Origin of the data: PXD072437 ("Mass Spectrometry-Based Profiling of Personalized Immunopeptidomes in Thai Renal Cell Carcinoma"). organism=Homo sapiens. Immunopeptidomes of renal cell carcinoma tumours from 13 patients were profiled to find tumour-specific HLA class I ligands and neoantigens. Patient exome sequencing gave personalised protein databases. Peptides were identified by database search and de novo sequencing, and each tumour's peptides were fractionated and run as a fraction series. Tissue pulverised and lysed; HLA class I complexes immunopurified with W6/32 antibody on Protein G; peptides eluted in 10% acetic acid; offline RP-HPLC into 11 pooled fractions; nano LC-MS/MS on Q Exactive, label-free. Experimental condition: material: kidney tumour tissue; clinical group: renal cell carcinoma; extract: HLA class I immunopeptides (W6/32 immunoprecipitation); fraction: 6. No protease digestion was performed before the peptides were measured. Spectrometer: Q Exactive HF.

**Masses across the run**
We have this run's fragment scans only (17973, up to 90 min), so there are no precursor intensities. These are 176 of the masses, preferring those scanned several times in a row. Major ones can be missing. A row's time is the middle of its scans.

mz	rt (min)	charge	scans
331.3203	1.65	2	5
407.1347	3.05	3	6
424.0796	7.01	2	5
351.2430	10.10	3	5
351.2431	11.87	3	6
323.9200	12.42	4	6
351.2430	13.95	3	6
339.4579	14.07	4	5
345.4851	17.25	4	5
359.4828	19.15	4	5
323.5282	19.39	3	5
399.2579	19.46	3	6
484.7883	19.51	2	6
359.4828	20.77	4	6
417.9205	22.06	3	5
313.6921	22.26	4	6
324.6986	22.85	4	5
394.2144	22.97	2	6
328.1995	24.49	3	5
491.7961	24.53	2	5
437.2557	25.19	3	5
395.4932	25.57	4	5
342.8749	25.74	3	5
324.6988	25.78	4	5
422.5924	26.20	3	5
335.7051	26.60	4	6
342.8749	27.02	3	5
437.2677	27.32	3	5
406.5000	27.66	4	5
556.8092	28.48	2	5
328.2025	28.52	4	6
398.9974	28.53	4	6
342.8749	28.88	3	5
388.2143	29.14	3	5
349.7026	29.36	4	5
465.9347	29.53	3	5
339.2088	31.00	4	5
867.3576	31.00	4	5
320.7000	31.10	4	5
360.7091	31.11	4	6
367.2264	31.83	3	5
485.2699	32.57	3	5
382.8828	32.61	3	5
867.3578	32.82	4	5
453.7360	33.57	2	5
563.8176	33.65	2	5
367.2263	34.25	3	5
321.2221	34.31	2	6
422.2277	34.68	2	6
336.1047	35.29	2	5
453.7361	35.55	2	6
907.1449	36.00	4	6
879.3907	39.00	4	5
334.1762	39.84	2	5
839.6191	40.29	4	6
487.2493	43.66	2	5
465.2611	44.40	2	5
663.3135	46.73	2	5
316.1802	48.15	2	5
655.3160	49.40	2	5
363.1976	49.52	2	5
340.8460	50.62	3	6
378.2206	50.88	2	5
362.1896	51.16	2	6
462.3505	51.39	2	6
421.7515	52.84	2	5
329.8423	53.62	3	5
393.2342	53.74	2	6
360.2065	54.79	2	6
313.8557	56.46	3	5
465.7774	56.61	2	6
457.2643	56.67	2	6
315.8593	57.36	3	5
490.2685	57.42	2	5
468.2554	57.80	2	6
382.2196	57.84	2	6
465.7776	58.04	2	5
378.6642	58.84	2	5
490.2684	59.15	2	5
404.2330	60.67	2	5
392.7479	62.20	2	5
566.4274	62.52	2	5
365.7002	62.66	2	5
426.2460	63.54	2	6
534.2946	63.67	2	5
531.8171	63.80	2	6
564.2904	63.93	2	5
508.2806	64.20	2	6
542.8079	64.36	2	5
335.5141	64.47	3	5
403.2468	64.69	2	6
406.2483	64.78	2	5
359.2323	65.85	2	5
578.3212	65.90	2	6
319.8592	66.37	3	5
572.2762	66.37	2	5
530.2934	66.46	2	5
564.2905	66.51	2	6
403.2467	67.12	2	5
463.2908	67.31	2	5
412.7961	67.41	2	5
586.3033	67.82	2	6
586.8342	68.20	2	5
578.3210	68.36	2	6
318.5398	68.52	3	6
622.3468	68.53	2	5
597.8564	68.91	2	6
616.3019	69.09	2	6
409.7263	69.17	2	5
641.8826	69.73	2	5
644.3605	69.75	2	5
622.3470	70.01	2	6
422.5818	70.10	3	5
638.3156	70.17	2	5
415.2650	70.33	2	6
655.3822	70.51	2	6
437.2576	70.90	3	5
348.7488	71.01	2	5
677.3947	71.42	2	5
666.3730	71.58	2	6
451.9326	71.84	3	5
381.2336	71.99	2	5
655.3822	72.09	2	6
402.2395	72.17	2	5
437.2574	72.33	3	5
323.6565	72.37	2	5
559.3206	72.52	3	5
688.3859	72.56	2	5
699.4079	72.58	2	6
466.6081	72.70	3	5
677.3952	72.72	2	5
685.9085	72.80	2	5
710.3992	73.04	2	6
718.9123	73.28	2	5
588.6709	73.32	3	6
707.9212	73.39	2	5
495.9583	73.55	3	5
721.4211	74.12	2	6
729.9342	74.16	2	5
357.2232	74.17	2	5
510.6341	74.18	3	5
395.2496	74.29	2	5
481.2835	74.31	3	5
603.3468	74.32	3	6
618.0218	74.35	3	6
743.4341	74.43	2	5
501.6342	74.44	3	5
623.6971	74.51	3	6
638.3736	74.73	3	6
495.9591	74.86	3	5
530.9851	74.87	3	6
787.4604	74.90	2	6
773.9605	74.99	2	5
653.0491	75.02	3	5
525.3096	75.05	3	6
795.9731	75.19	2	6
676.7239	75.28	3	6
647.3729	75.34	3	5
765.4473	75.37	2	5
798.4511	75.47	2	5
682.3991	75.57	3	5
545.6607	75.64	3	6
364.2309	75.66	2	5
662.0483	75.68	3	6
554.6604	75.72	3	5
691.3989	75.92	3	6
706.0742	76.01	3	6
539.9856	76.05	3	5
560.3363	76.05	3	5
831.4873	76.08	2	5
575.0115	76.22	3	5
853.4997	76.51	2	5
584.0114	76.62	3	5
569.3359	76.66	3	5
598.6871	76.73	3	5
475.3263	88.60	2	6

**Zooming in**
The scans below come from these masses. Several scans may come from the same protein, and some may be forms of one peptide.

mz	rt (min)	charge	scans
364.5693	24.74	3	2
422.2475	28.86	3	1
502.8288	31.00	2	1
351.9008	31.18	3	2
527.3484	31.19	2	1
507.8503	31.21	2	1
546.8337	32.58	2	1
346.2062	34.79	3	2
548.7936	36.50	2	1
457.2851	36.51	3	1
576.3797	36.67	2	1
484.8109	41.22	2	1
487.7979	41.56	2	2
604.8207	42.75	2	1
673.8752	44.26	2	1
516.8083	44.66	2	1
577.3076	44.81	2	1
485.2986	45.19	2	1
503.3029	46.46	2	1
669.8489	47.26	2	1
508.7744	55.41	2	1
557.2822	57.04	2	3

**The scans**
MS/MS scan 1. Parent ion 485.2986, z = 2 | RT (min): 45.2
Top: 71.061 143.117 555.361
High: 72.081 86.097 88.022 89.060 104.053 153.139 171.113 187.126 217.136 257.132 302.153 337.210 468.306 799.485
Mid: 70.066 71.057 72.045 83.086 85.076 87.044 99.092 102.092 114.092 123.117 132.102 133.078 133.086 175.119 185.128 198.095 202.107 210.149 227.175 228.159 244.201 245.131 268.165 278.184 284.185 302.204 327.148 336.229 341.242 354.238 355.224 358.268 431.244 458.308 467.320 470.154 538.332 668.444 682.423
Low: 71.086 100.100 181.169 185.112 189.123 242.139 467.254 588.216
Fragment matches:
y1	175.119
y4	458.308
y5	555.361
y5++	278.184
y6	668.444
y7	799.485
b2	171.113
b3	302.153
y5-NH3	538.332
a2	143.117
internal MI-CO	217.136
internal LL	227.175
internal MI	245.131
internal IPG	268.165
P immonium	70.066
V immonium	72.081
L/I immonium	86.097
M immonium	104.053
Best candidate: AVMIPGLLR
Conf.: 0.99
Protein: Oxidoreductase NAD-binding domain-containing protein 1 (OXNAD1, Q96HP4)

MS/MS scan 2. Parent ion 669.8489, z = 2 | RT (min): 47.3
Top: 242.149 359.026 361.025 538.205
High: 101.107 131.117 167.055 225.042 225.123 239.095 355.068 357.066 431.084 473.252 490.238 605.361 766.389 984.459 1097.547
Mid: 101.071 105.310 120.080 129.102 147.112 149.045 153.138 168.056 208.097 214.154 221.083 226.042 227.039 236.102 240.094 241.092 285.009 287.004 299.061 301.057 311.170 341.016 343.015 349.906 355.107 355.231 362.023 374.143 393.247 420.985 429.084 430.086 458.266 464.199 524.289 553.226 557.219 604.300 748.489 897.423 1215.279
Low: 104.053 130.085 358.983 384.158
Fragment matches:
y1	147.112
y3	393.247
y4	524.289
y7	766.389
y8	897.423
y9	984.459
y10	1097.547
b2	242.149
b3	355.231
y1-H2O	129.102
y1-NH3	130.085
y11-H2O++	604.300
b2-NH3	225.123
a2	214.154
Q immonium	101.071
K immonium	101.107
M immonium	104.053
F immonium	120.080
Best candidate: LQLSMGNAMFVK
Conf.: 0.99
Protein: Alpha-1-antichymotrypsin (SERPINA3, P01011)

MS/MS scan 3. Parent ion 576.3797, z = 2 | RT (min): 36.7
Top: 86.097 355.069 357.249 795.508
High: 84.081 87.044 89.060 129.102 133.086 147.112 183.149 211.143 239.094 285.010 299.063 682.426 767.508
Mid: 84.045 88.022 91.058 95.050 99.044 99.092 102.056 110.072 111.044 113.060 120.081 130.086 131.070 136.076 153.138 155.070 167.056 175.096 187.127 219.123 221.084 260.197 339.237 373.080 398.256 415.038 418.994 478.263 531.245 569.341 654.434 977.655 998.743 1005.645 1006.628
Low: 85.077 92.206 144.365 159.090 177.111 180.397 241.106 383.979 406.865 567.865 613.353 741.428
Fragment matches:
y1	147.112
y2	260.197
y3	357.249
b5	569.341
b6	682.426
b7	795.508
b7++	398.256
b9	1005.645
y1-H2O	129.102
y1-NH3	130.086
y3-H2O	339.237
a7	767.508
a9	977.655
p-NH3++	567.865
E-H2O immonium	84.045
K-NH3 immonium	84.081
L/I immonium	86.097
E immonium	102.056
Best candidate: RVLEALLPLK
Conf.: 0.99
Protein: Fatty acid synthase (FASN, P49327)

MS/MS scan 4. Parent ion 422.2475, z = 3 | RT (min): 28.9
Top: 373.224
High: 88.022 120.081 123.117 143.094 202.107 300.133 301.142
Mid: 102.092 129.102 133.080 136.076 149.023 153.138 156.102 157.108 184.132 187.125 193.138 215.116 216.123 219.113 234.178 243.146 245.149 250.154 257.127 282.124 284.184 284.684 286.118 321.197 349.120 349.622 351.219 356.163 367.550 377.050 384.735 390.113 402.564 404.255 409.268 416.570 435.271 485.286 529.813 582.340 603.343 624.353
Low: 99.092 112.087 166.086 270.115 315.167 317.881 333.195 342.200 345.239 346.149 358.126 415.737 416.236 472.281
Fragment matches:
y1	166.086
y3	435.271
y4	582.340
b2++	157.108
b5++	342.200
b6++	415.737
b7++	472.281
b3-NH3	409.268
b5-H2O++	333.195
p-H2O+++	416.236
p-NH3+++	416.570
R-NH3 immonium	112.087
F immonium	120.081
Best candidate: RRLQEFLRF
Conf.: 0.90
Protein: Cell surface hyaluronidase CEMIP2 (CEMIP2, Q9UHN6)

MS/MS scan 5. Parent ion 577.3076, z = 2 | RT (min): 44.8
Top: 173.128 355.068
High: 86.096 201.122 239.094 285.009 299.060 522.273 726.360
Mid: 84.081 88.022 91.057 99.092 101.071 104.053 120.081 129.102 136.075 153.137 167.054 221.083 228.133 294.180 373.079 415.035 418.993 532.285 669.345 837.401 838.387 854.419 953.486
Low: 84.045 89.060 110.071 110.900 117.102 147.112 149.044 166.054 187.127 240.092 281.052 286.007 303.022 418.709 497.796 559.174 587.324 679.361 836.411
Fragment matches:
y1	147.112
y2	294.180
y4	522.273
y5	669.345
y6	726.360
y7	854.419
y8	953.486
b2	201.122
y1-H2O	129.102
a2	173.128
Q-NH3 immonium	84.045
K-NH3 immonium	84.081
Q immonium	101.071
M immonium	104.053
F immonium	120.081
Best candidate: TVVQGFPMFK
Conf.: 0.99
Protein: C-X-C motif chemokine 11 (CXCL11, O14625)

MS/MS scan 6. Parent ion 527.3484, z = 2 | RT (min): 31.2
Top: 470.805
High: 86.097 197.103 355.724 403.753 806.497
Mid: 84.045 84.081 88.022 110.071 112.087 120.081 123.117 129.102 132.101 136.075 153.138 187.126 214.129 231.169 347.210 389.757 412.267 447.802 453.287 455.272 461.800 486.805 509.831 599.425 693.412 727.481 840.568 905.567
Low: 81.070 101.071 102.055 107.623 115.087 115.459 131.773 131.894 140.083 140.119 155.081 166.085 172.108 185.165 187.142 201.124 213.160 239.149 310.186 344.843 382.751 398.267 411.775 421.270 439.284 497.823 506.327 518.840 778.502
Fragment matches:
y1	132.101
y2	231.169
y5	599.425
y6	727.481
y7	840.568
b2	214.129
b4	455.272
b6++	355.724
b7++	412.267
b8++	461.800
y2-H2O	213.160
b2-NH3	197.103
b3-NH3	310.186
b6-NH3	693.412
b6-NH3++	347.210
b7-NH3	806.497
b7-NH3++	403.753
b8-NH3	905.567
b8-NH3++	453.287
p-NH3++	518.840
Q-NH3 immonium	84.045
L/I immonium	86.097
Q immonium	101.071
R-NH3 immonium	112.087
Best candidate: GRLQVRLVL
Conf.: 0.99
Protein: Chondroitin sulfate proteoglycan 4 (CSPG4, Q6UVK1)

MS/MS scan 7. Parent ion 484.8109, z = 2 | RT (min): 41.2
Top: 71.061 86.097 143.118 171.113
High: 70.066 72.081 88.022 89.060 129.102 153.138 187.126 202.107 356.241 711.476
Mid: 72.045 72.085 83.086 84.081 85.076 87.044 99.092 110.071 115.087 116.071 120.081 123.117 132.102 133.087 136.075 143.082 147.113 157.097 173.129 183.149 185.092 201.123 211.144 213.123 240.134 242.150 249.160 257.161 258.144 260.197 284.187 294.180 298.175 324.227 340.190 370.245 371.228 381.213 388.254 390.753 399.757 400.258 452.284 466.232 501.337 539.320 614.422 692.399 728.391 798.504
Fragment matches:
y1	132.102
y2	260.197
y3	388.254
y4	501.337
y5	614.422
y6	711.476
y6++	356.241
y7	798.504
y7++	399.757
b2	171.113
b3	258.144
y3-H2O	370.245
y3-NH3	371.228
y7-H2O++	390.753
b3-H2O	240.134
b7-NH3	692.399
a2	143.118
internal SP-CO	157.097
internal LS-CO	173.129
internal PL-CO	183.149
internal SP	185.092
internal LS	201.123
internal PL	211.144
internal LQ	242.150
internal QK	257.161
internal LSP	298.175
internal PLL	324.227
internal PLLQ	452.284
P immonium	70.066
K-NH3 immonium	84.081
L/I immonium	86.097
Best candidate: GLSPLLQKI
Conf.: 0.99
Protein: Sec1 family domain-containing protein 2 (SCFD2, Q8WU76)

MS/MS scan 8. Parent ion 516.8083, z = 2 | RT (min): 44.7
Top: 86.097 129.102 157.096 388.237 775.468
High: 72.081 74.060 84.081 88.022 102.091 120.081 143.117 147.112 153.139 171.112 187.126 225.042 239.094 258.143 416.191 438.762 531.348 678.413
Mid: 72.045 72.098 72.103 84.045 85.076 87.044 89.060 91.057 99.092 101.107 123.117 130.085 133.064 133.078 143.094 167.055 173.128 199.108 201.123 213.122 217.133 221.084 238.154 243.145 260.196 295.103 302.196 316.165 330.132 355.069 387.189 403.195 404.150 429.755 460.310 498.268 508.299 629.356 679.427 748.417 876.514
Fragment matches:
y1	147.112
y2	260.196
y4	460.310
y5	531.348
y6	678.413
y7	775.468
y7++	388.237
y8	876.514
y8++	438.762
b2	157.096
b3	258.143
y1-NH3	130.085
y8-H2O++	429.755
a2	129.102
internal TP-CO	171.112
internal VT-CO	173.128
internal TP	199.108
internal VT	201.123
internal PFA	316.165
internal PFAS	403.195
V immonium	72.081
T immonium	74.060
K-NH3 immonium	84.081
L/I immonium	86.097
K immonium	101.107
F immonium	120.081
Best candidate: GVTPFASILK
Conf.: 0.99
Protein: NADPH oxidase 2 (CYBB, P04839) (or a close relative)

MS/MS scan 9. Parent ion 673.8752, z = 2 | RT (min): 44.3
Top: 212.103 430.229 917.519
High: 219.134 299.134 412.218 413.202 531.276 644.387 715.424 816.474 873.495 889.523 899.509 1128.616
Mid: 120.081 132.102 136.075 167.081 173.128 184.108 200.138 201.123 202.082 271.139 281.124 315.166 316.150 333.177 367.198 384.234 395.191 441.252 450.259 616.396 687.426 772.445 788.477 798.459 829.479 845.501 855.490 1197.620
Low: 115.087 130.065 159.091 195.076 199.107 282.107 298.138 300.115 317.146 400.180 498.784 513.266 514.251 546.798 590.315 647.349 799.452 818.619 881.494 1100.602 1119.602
Fragment matches:
y1	132.102
y2	219.134
y3	333.177
y4	430.229
y5	531.276
b3	384.234
b5	644.387
b6	715.424
b7	816.474
b8	917.519
b10	1128.616
y2-H2O	201.123
y3-H2O	315.166
y3-NH3	316.150
y4-H2O	412.218
y4-NH3	413.202
y5-H2O	513.266
y5-NH3	514.251
b7-H2O	798.459
b7-NH3	799.452
b8-H2O	899.509
b8-H2O++	450.259
b9-H2O++	498.784
a2	200.138
a5	616.396
a6	687.426
a7	788.477
a8	889.523
internal PN-CO	184.108
internal TP	199.107
internal NS	202.082
internal PN	212.103
internal PNS-H2O	281.124
internal PNS	299.134
internal TPNS	400.180
F immonium	120.081
Best candidate: NLRFLATTPNSL
Conf.: 0.99
Protein: Fibronectin (FN1, P02751)

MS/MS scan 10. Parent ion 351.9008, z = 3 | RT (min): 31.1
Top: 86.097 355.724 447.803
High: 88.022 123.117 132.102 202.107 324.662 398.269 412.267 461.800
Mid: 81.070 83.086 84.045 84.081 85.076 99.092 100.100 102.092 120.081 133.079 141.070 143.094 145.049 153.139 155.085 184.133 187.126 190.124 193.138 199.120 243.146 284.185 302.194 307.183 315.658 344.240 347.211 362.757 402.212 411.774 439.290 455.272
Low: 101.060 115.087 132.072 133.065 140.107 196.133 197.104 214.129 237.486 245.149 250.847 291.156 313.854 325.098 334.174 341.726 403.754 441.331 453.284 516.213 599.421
Same neutral mass as scan 6, in a different charge state and at about the same time. Shared peaks include scan 6's b2, b4, b6++, b7++, b8++, y1 and y5.
Fragment matches:
y1	132.102
y5	599.421
b2	214.129
b4	455.272
b6++	355.724
b7++	412.267
b8++	461.800
b2-NH3	197.104
b6-NH3++	347.211
b7-NH3++	403.754
b8-NH3++	453.284
Q-NH3 immonium	84.045
L/I immonium	86.097
Best candidate: GRLQVRLVL
Conf.: 0.98
Protein: Chondroitin sulfate proteoglycan 4 (CSPG4, Q6UVK1)

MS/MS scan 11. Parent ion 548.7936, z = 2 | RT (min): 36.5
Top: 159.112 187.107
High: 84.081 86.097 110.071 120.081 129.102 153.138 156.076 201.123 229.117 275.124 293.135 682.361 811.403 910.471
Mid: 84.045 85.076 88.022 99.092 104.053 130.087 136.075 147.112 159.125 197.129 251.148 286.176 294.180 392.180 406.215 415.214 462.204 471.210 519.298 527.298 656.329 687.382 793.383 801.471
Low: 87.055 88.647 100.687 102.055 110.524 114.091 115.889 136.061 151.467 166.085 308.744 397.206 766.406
Fragment matches:
y1	156.076
y2	293.135
y3	406.215
y4	519.298
y5	682.361
y6	811.403
y7	910.471
b2	187.107
b3	286.176
b4	415.214
y2-H2O	275.124
y6-H2O	793.383
b4-H2O	397.206
a2	159.112
internal VE-CO	201.123
internal VE	229.117
internal LH	251.148
internal VEY	392.180
E-H2O immonium	84.045
L/I immonium	86.097
E immonium	102.055
H immonium	110.071
Y immonium	136.075
Best candidate: SVVEYLLHH
Conf.: 0.99
Protein: Poly [ADP-ribose] polymerase tankyrase-1 (TNKS, O95271)

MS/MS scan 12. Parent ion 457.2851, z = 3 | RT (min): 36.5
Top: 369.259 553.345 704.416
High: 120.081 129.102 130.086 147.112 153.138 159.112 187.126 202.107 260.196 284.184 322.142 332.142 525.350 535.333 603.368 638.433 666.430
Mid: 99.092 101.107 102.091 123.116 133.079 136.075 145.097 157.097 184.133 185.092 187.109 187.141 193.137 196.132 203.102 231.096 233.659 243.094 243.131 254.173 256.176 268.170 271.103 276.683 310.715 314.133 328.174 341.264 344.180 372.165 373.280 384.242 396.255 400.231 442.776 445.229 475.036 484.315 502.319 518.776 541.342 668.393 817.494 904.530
Fragment matches:
y1	147.112
y2	260.196
y3	373.280
y3++	187.141
y4	502.319
y5	603.368
y6	704.416
y7	817.494
y8	904.530
b2	256.176
b3	369.259
b4++	233.659
b5	553.345
b6	666.430
b7++	384.242
y1-H2O	129.102
y1-NH3	130.086
y4-H2O	484.315
b2-NH3++	120.081
b5-H2O	535.333
b5-H2O++	268.170
a3	341.264
a5	525.350
a6	638.433
internal PS-CO	157.097
internal PS	185.092
internal TT	203.102
internal TE	231.096
internal EI	243.131
internal TTE-H2O	314.133
internal TTE	332.142
internal TEI	344.180
internal ITTE	445.229
K immonium	101.107
Best candidate: RVLPSITTEILK
Conf.: 0.99
Protein: Prohibitin 1 (PHB1, P35232)

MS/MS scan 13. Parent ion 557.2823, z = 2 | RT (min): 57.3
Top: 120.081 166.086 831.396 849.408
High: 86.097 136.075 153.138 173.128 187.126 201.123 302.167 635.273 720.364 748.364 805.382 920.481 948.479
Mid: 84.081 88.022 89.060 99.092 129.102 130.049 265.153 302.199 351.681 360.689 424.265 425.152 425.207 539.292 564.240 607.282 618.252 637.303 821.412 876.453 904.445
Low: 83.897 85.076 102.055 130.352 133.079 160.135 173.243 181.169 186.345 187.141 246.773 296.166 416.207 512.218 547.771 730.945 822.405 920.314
Fragment matches:
y1	166.086
y2	265.153
b1	130.049
b4	564.240
b5	635.273
b6	748.364
b7	849.408
b7++	425.207
b8	948.479
b5-NH3	618.252
b7-H2O	831.396
a1	102.055
a5	607.282
a6	720.364
a7	821.412
a8	920.481
internal TV-CO	173.128
internal TV	201.123
L/I immonium	86.097
F immonium	120.081
Y immonium	136.075
Best candidate: [Acetyl]-SYDRAITVF
Conf.: 0.90
Protein: Proteasome subunit alpha type-7 (PSMA7, O14818)

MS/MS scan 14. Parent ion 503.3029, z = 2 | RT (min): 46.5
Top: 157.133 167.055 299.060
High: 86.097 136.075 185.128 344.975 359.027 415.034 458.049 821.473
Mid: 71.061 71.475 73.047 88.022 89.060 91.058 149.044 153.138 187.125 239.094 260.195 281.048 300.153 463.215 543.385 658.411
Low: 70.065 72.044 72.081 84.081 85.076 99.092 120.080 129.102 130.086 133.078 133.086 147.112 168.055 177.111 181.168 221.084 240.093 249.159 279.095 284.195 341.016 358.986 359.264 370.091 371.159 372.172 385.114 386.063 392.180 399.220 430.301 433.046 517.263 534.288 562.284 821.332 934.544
Fragment matches:
y1	147.112
y2	260.195
y3	359.264
y4	430.301
y5	543.385
y6	658.411
y7	821.473
b2	185.128
b4	463.215
y1-H2O	129.102
y1-NH3	130.086
a2	157.133
internal LAV	284.195
internal DLA	300.153
internal LYD	392.180
internal DLAV	399.220
V immonium	72.081
K-NH3 immonium	84.081
L/I immonium	86.097
Y immonium	136.075
Best candidate: ALYDLAVLK
Conf.: 0.99
Protein: Nuclear factor related to kappa-B-binding protein (NFRKB, Q6P4R8)

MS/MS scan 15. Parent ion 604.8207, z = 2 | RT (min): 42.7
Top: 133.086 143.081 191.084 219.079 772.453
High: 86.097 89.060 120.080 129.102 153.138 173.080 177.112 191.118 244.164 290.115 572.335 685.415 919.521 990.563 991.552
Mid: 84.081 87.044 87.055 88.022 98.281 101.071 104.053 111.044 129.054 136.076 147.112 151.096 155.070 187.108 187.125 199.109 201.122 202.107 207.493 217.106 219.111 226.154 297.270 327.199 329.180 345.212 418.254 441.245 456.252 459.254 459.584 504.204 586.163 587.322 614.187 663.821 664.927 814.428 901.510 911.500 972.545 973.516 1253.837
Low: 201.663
Fragment matches:
y1	147.112
y2	244.164
y3	345.212
y4	459.254
y5	572.335
y6	685.415
y7	772.453
y8	919.521
y9	990.563
b2	219.079
b3	290.115
y1-H2O	129.102
y2-H2O	226.154
y3-H2O	327.199
y4-H2O	441.245
y8-H2O	901.510
y9-H2O	972.545
a2	191.084
internal AF-CO	191.118
internal TP	199.109
internal SI	201.122
internal AF	219.111
internal LNT	329.180
K-NH3 immonium	84.081
L/I immonium	86.097
N immonium	87.055
M immonium	104.053
F immonium	120.080
Best candidate: SMAFSILNTPK
Conf.: 0.99
Protein: Nuclear mitotic apparatus protein 1 (NUMA1, Q14980)

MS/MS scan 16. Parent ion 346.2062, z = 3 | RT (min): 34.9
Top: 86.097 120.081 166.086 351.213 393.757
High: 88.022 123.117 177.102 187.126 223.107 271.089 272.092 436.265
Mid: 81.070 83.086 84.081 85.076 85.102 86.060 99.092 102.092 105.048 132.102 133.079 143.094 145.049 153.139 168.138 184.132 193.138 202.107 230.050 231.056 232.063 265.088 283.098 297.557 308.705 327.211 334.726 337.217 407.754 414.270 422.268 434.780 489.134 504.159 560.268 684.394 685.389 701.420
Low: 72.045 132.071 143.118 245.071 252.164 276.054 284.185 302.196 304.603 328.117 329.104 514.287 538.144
Fragment matches:
y1	166.086
y2	223.107
b6	701.420
b6++	351.213
b7++	407.754
b8++	436.265
b4-NH3	514.287
b6-NH3	684.394
L/I immonium	86.097
F immonium	120.081
Best candidate: RRAFIGIGF
Conf.: 0.90
Protein: Adaptin ear-binding coat-associated protein 2 (NECAP2, Q9NVZ3)

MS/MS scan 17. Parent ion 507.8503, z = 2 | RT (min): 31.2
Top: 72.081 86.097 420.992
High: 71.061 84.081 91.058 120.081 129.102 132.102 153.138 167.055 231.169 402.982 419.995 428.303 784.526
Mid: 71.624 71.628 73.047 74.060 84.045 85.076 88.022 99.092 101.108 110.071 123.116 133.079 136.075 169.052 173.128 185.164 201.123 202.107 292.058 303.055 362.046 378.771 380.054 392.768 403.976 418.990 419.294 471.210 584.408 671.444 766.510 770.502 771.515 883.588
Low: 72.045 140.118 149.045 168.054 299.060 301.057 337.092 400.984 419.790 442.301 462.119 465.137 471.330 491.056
Fragment matches:
y1	132.102
y2	231.169
b4	471.330
b5	584.408
b6	671.444
b7	784.526
b7++	392.768
b8	883.588
b8++	442.301
b7-H2O	766.510
a1	101.108
V immonium	72.081
T immonium	74.060
K-NH3 immonium	84.081
L/I immonium	86.097
Best candidate: KLKTISLVI
Conf.: 0.85
Protein: Plectin (PLEC, Q15149)

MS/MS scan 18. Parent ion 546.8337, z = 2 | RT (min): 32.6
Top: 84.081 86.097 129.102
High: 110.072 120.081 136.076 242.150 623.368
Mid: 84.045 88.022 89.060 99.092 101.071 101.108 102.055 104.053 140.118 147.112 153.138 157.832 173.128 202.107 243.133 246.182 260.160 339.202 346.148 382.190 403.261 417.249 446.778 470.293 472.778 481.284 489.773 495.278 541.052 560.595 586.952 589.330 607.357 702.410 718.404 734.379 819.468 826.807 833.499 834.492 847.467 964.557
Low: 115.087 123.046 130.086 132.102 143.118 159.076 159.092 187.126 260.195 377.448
Fragment matches:
y1	132.102
y2	260.160
y4	470.293
y5	607.357
y8	964.557
b5	623.368
b7	833.499
b7++	417.249
b8++	481.284
y2-H2O	242.150
y2-NH3	243.133
b6-H2O	702.410
b8-NH3++	472.778
a1	101.108
internal PLQ	339.202
internal MIH	382.190
Q-NH3 immonium	84.045
K-NH3 immonium	84.081
L/I immonium	86.097
Q immonium	101.071
M immonium	104.053
H immonium	110.072
Best candidate: KLMIHPLQI
Conf.: 0.98
Protein: E3 ubiquitin-protein ligase UBR3 (UBR3, Q6ZT12)

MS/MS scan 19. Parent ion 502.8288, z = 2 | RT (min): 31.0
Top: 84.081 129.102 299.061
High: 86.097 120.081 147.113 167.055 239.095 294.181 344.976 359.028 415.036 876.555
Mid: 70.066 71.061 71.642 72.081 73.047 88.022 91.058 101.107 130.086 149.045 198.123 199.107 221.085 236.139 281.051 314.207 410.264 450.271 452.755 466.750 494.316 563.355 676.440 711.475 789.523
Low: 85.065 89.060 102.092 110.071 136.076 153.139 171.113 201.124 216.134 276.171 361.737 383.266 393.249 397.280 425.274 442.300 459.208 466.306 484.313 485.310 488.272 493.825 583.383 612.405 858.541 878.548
Fragment matches:
y1	147.113
y2	294.181
y3	393.249
y4	450.271
y5	563.355
y6	676.440
y7	789.523
y8	876.555
b2	216.134
b4	442.300
b6	612.405
b7	711.475
b8	858.541
y1-H2O	129.102
y1-NH3	130.086
y2-H2O	276.171
b2-H2O	198.123
b2-NH3	199.107
b4-NH3	425.274
a1	101.107
p-H2O++	493.825
p-NH3++	494.316
internal SLL	314.207
internal LIGV	383.266
internal LLIG	397.280
V immonium	72.081
K-NH3 immonium	84.081
L/I immonium	86.097
F immonium	120.081
Best candidate: KSLLIGVFK
Conf.: 0.99
Protein: Chromodomain-helicase-DNA-binding protein 8 (CHD8, Q9HCK8) (or a close relative)

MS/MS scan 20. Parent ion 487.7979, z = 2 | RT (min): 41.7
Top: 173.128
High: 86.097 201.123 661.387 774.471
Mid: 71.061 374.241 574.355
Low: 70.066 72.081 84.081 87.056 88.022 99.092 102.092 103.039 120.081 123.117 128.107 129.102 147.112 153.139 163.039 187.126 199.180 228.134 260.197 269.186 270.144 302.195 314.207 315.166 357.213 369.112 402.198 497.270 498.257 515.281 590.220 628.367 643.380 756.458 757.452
Fragment matches:
y1	147.112
y2	260.197
y3	374.241
y5	574.355
y6	661.387
y7	774.471
b2	201.123
b3	314.207
y1-H2O	129.102
y3-NH3	357.213
y6-H2O	643.380
y7-H2O	756.458
y7-NH3	757.452
a2	173.128
internal LN	228.134
internal SLN	315.166
internal SSLN	402.198
K-NH3 immonium	84.081
L/I immonium	86.097
N immonium	87.056
Best candidate: SILSSLNLK
Conf.: 0.95
Protein: Nck-associated protein 1-like (NCKAP1L, P55160)

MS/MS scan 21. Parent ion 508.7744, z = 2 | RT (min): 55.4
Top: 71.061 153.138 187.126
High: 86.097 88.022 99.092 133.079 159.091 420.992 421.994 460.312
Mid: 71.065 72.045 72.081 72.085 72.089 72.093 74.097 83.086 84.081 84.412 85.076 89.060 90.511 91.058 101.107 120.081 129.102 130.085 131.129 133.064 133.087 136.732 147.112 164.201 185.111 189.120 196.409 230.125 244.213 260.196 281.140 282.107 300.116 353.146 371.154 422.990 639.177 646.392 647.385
Fragment matches:
y1	147.112
y2	260.196
y4	460.312
y5	646.392
b3	300.116
b4	371.154
y1-H2O	129.102
y1-NH3	130.085
b3-H2O	282.107
b4-H2O	353.146
K-NH3 immonium	84.081
L/I immonium	86.097
K immonium	101.107
W immonium	159.091
Best candidate: [Gln->pyro-Glu]-QTSAWSILK
Conf.: 0.99
Protein: Interleukin-20 receptor subunit beta (IL20RB, Q6UXL0)

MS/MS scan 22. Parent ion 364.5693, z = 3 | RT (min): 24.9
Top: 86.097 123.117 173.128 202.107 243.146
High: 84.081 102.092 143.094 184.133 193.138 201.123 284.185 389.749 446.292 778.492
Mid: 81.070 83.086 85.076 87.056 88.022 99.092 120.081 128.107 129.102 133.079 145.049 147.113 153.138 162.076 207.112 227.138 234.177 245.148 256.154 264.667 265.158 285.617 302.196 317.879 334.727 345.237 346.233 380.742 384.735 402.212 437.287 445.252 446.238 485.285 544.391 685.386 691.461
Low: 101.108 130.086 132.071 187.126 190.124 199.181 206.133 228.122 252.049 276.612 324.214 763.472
Fragment matches:
y1	147.113
y4	544.391
y5	691.461
y5++	346.233
y6	778.492
y6++	389.749
y7++	446.292
b2	201.123
y1-H2O	129.102
y1-NH3	130.086
y6-H2O++	380.742
y7-H2O++	437.287
a2	173.128
K-NH3 immonium	84.081
L/I immonium	86.097
K immonium	101.108
F immonium	120.081
Best candidate: SILSFLRKK
Conf.: 0.99
Protein: Nardilysin (NRDC, O43847)

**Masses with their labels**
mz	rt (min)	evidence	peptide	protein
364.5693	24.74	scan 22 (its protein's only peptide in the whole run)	SILSFLRKK	NRDC (rests on one peptide)
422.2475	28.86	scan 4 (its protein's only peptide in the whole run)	RRLQEFLRF	CEMIP2 (rests on one peptide)
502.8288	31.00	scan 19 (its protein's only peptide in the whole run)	KSLLIGVFK	CHD8 (or a close relative) (rests on one peptide)
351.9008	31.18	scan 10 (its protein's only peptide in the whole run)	GRLQVRLVL	CSPG4 (rests on one peptide)
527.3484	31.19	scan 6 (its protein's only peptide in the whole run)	GRLQVRLVL	CSPG4 (rests on one peptide)
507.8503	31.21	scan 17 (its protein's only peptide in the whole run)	KLKTISLVI	PLEC (rests on one peptide)
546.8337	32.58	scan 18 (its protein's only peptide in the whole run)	KLMIHPLQI	UBR3 (rests on one peptide)
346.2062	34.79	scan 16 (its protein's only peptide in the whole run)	RRAFIGIGF	NECAP2 (rests on one peptide)
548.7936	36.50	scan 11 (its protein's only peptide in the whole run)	SVVEYLLHH	TNKS (rests on one peptide)
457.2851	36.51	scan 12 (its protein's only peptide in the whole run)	RVLPSITTEILK	PHB1 (rests on one peptide)
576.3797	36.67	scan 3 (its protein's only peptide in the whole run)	RVLEALLPLK	FASN (rests on one peptide)
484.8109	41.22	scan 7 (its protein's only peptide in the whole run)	GLSPLLQKI	SCFD2 (rests on one peptide)
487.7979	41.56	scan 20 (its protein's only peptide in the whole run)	SILSSLNLK	NCKAP1L (rests on one peptide)
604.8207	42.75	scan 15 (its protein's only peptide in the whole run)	SMAFSILNTPK	NUMA1 (rests on one peptide)
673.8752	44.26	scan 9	NLRFLATTPNSL	FN1
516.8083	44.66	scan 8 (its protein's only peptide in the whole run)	GVTPFASILK	CYBB (or a close relative) (rests on one peptide)
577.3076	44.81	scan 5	TVVQGFPMFK	CXCL11
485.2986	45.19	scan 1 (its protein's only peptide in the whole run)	AVMIPGLLR	OXNAD1 (rests on one peptide)
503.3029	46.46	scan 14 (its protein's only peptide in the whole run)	ALYDLAVLK	NFRKB (rests on one peptide)
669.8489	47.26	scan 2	LQLSMGNAMFVK	SERPINA3
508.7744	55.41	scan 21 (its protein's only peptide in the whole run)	[Gln->pyro-Glu]-QTSAWSILK	IL20RB (rests on one peptide)
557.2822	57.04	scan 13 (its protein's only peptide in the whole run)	[Acetyl]-SYDRAITVF	PSMA7 (rests on one peptide)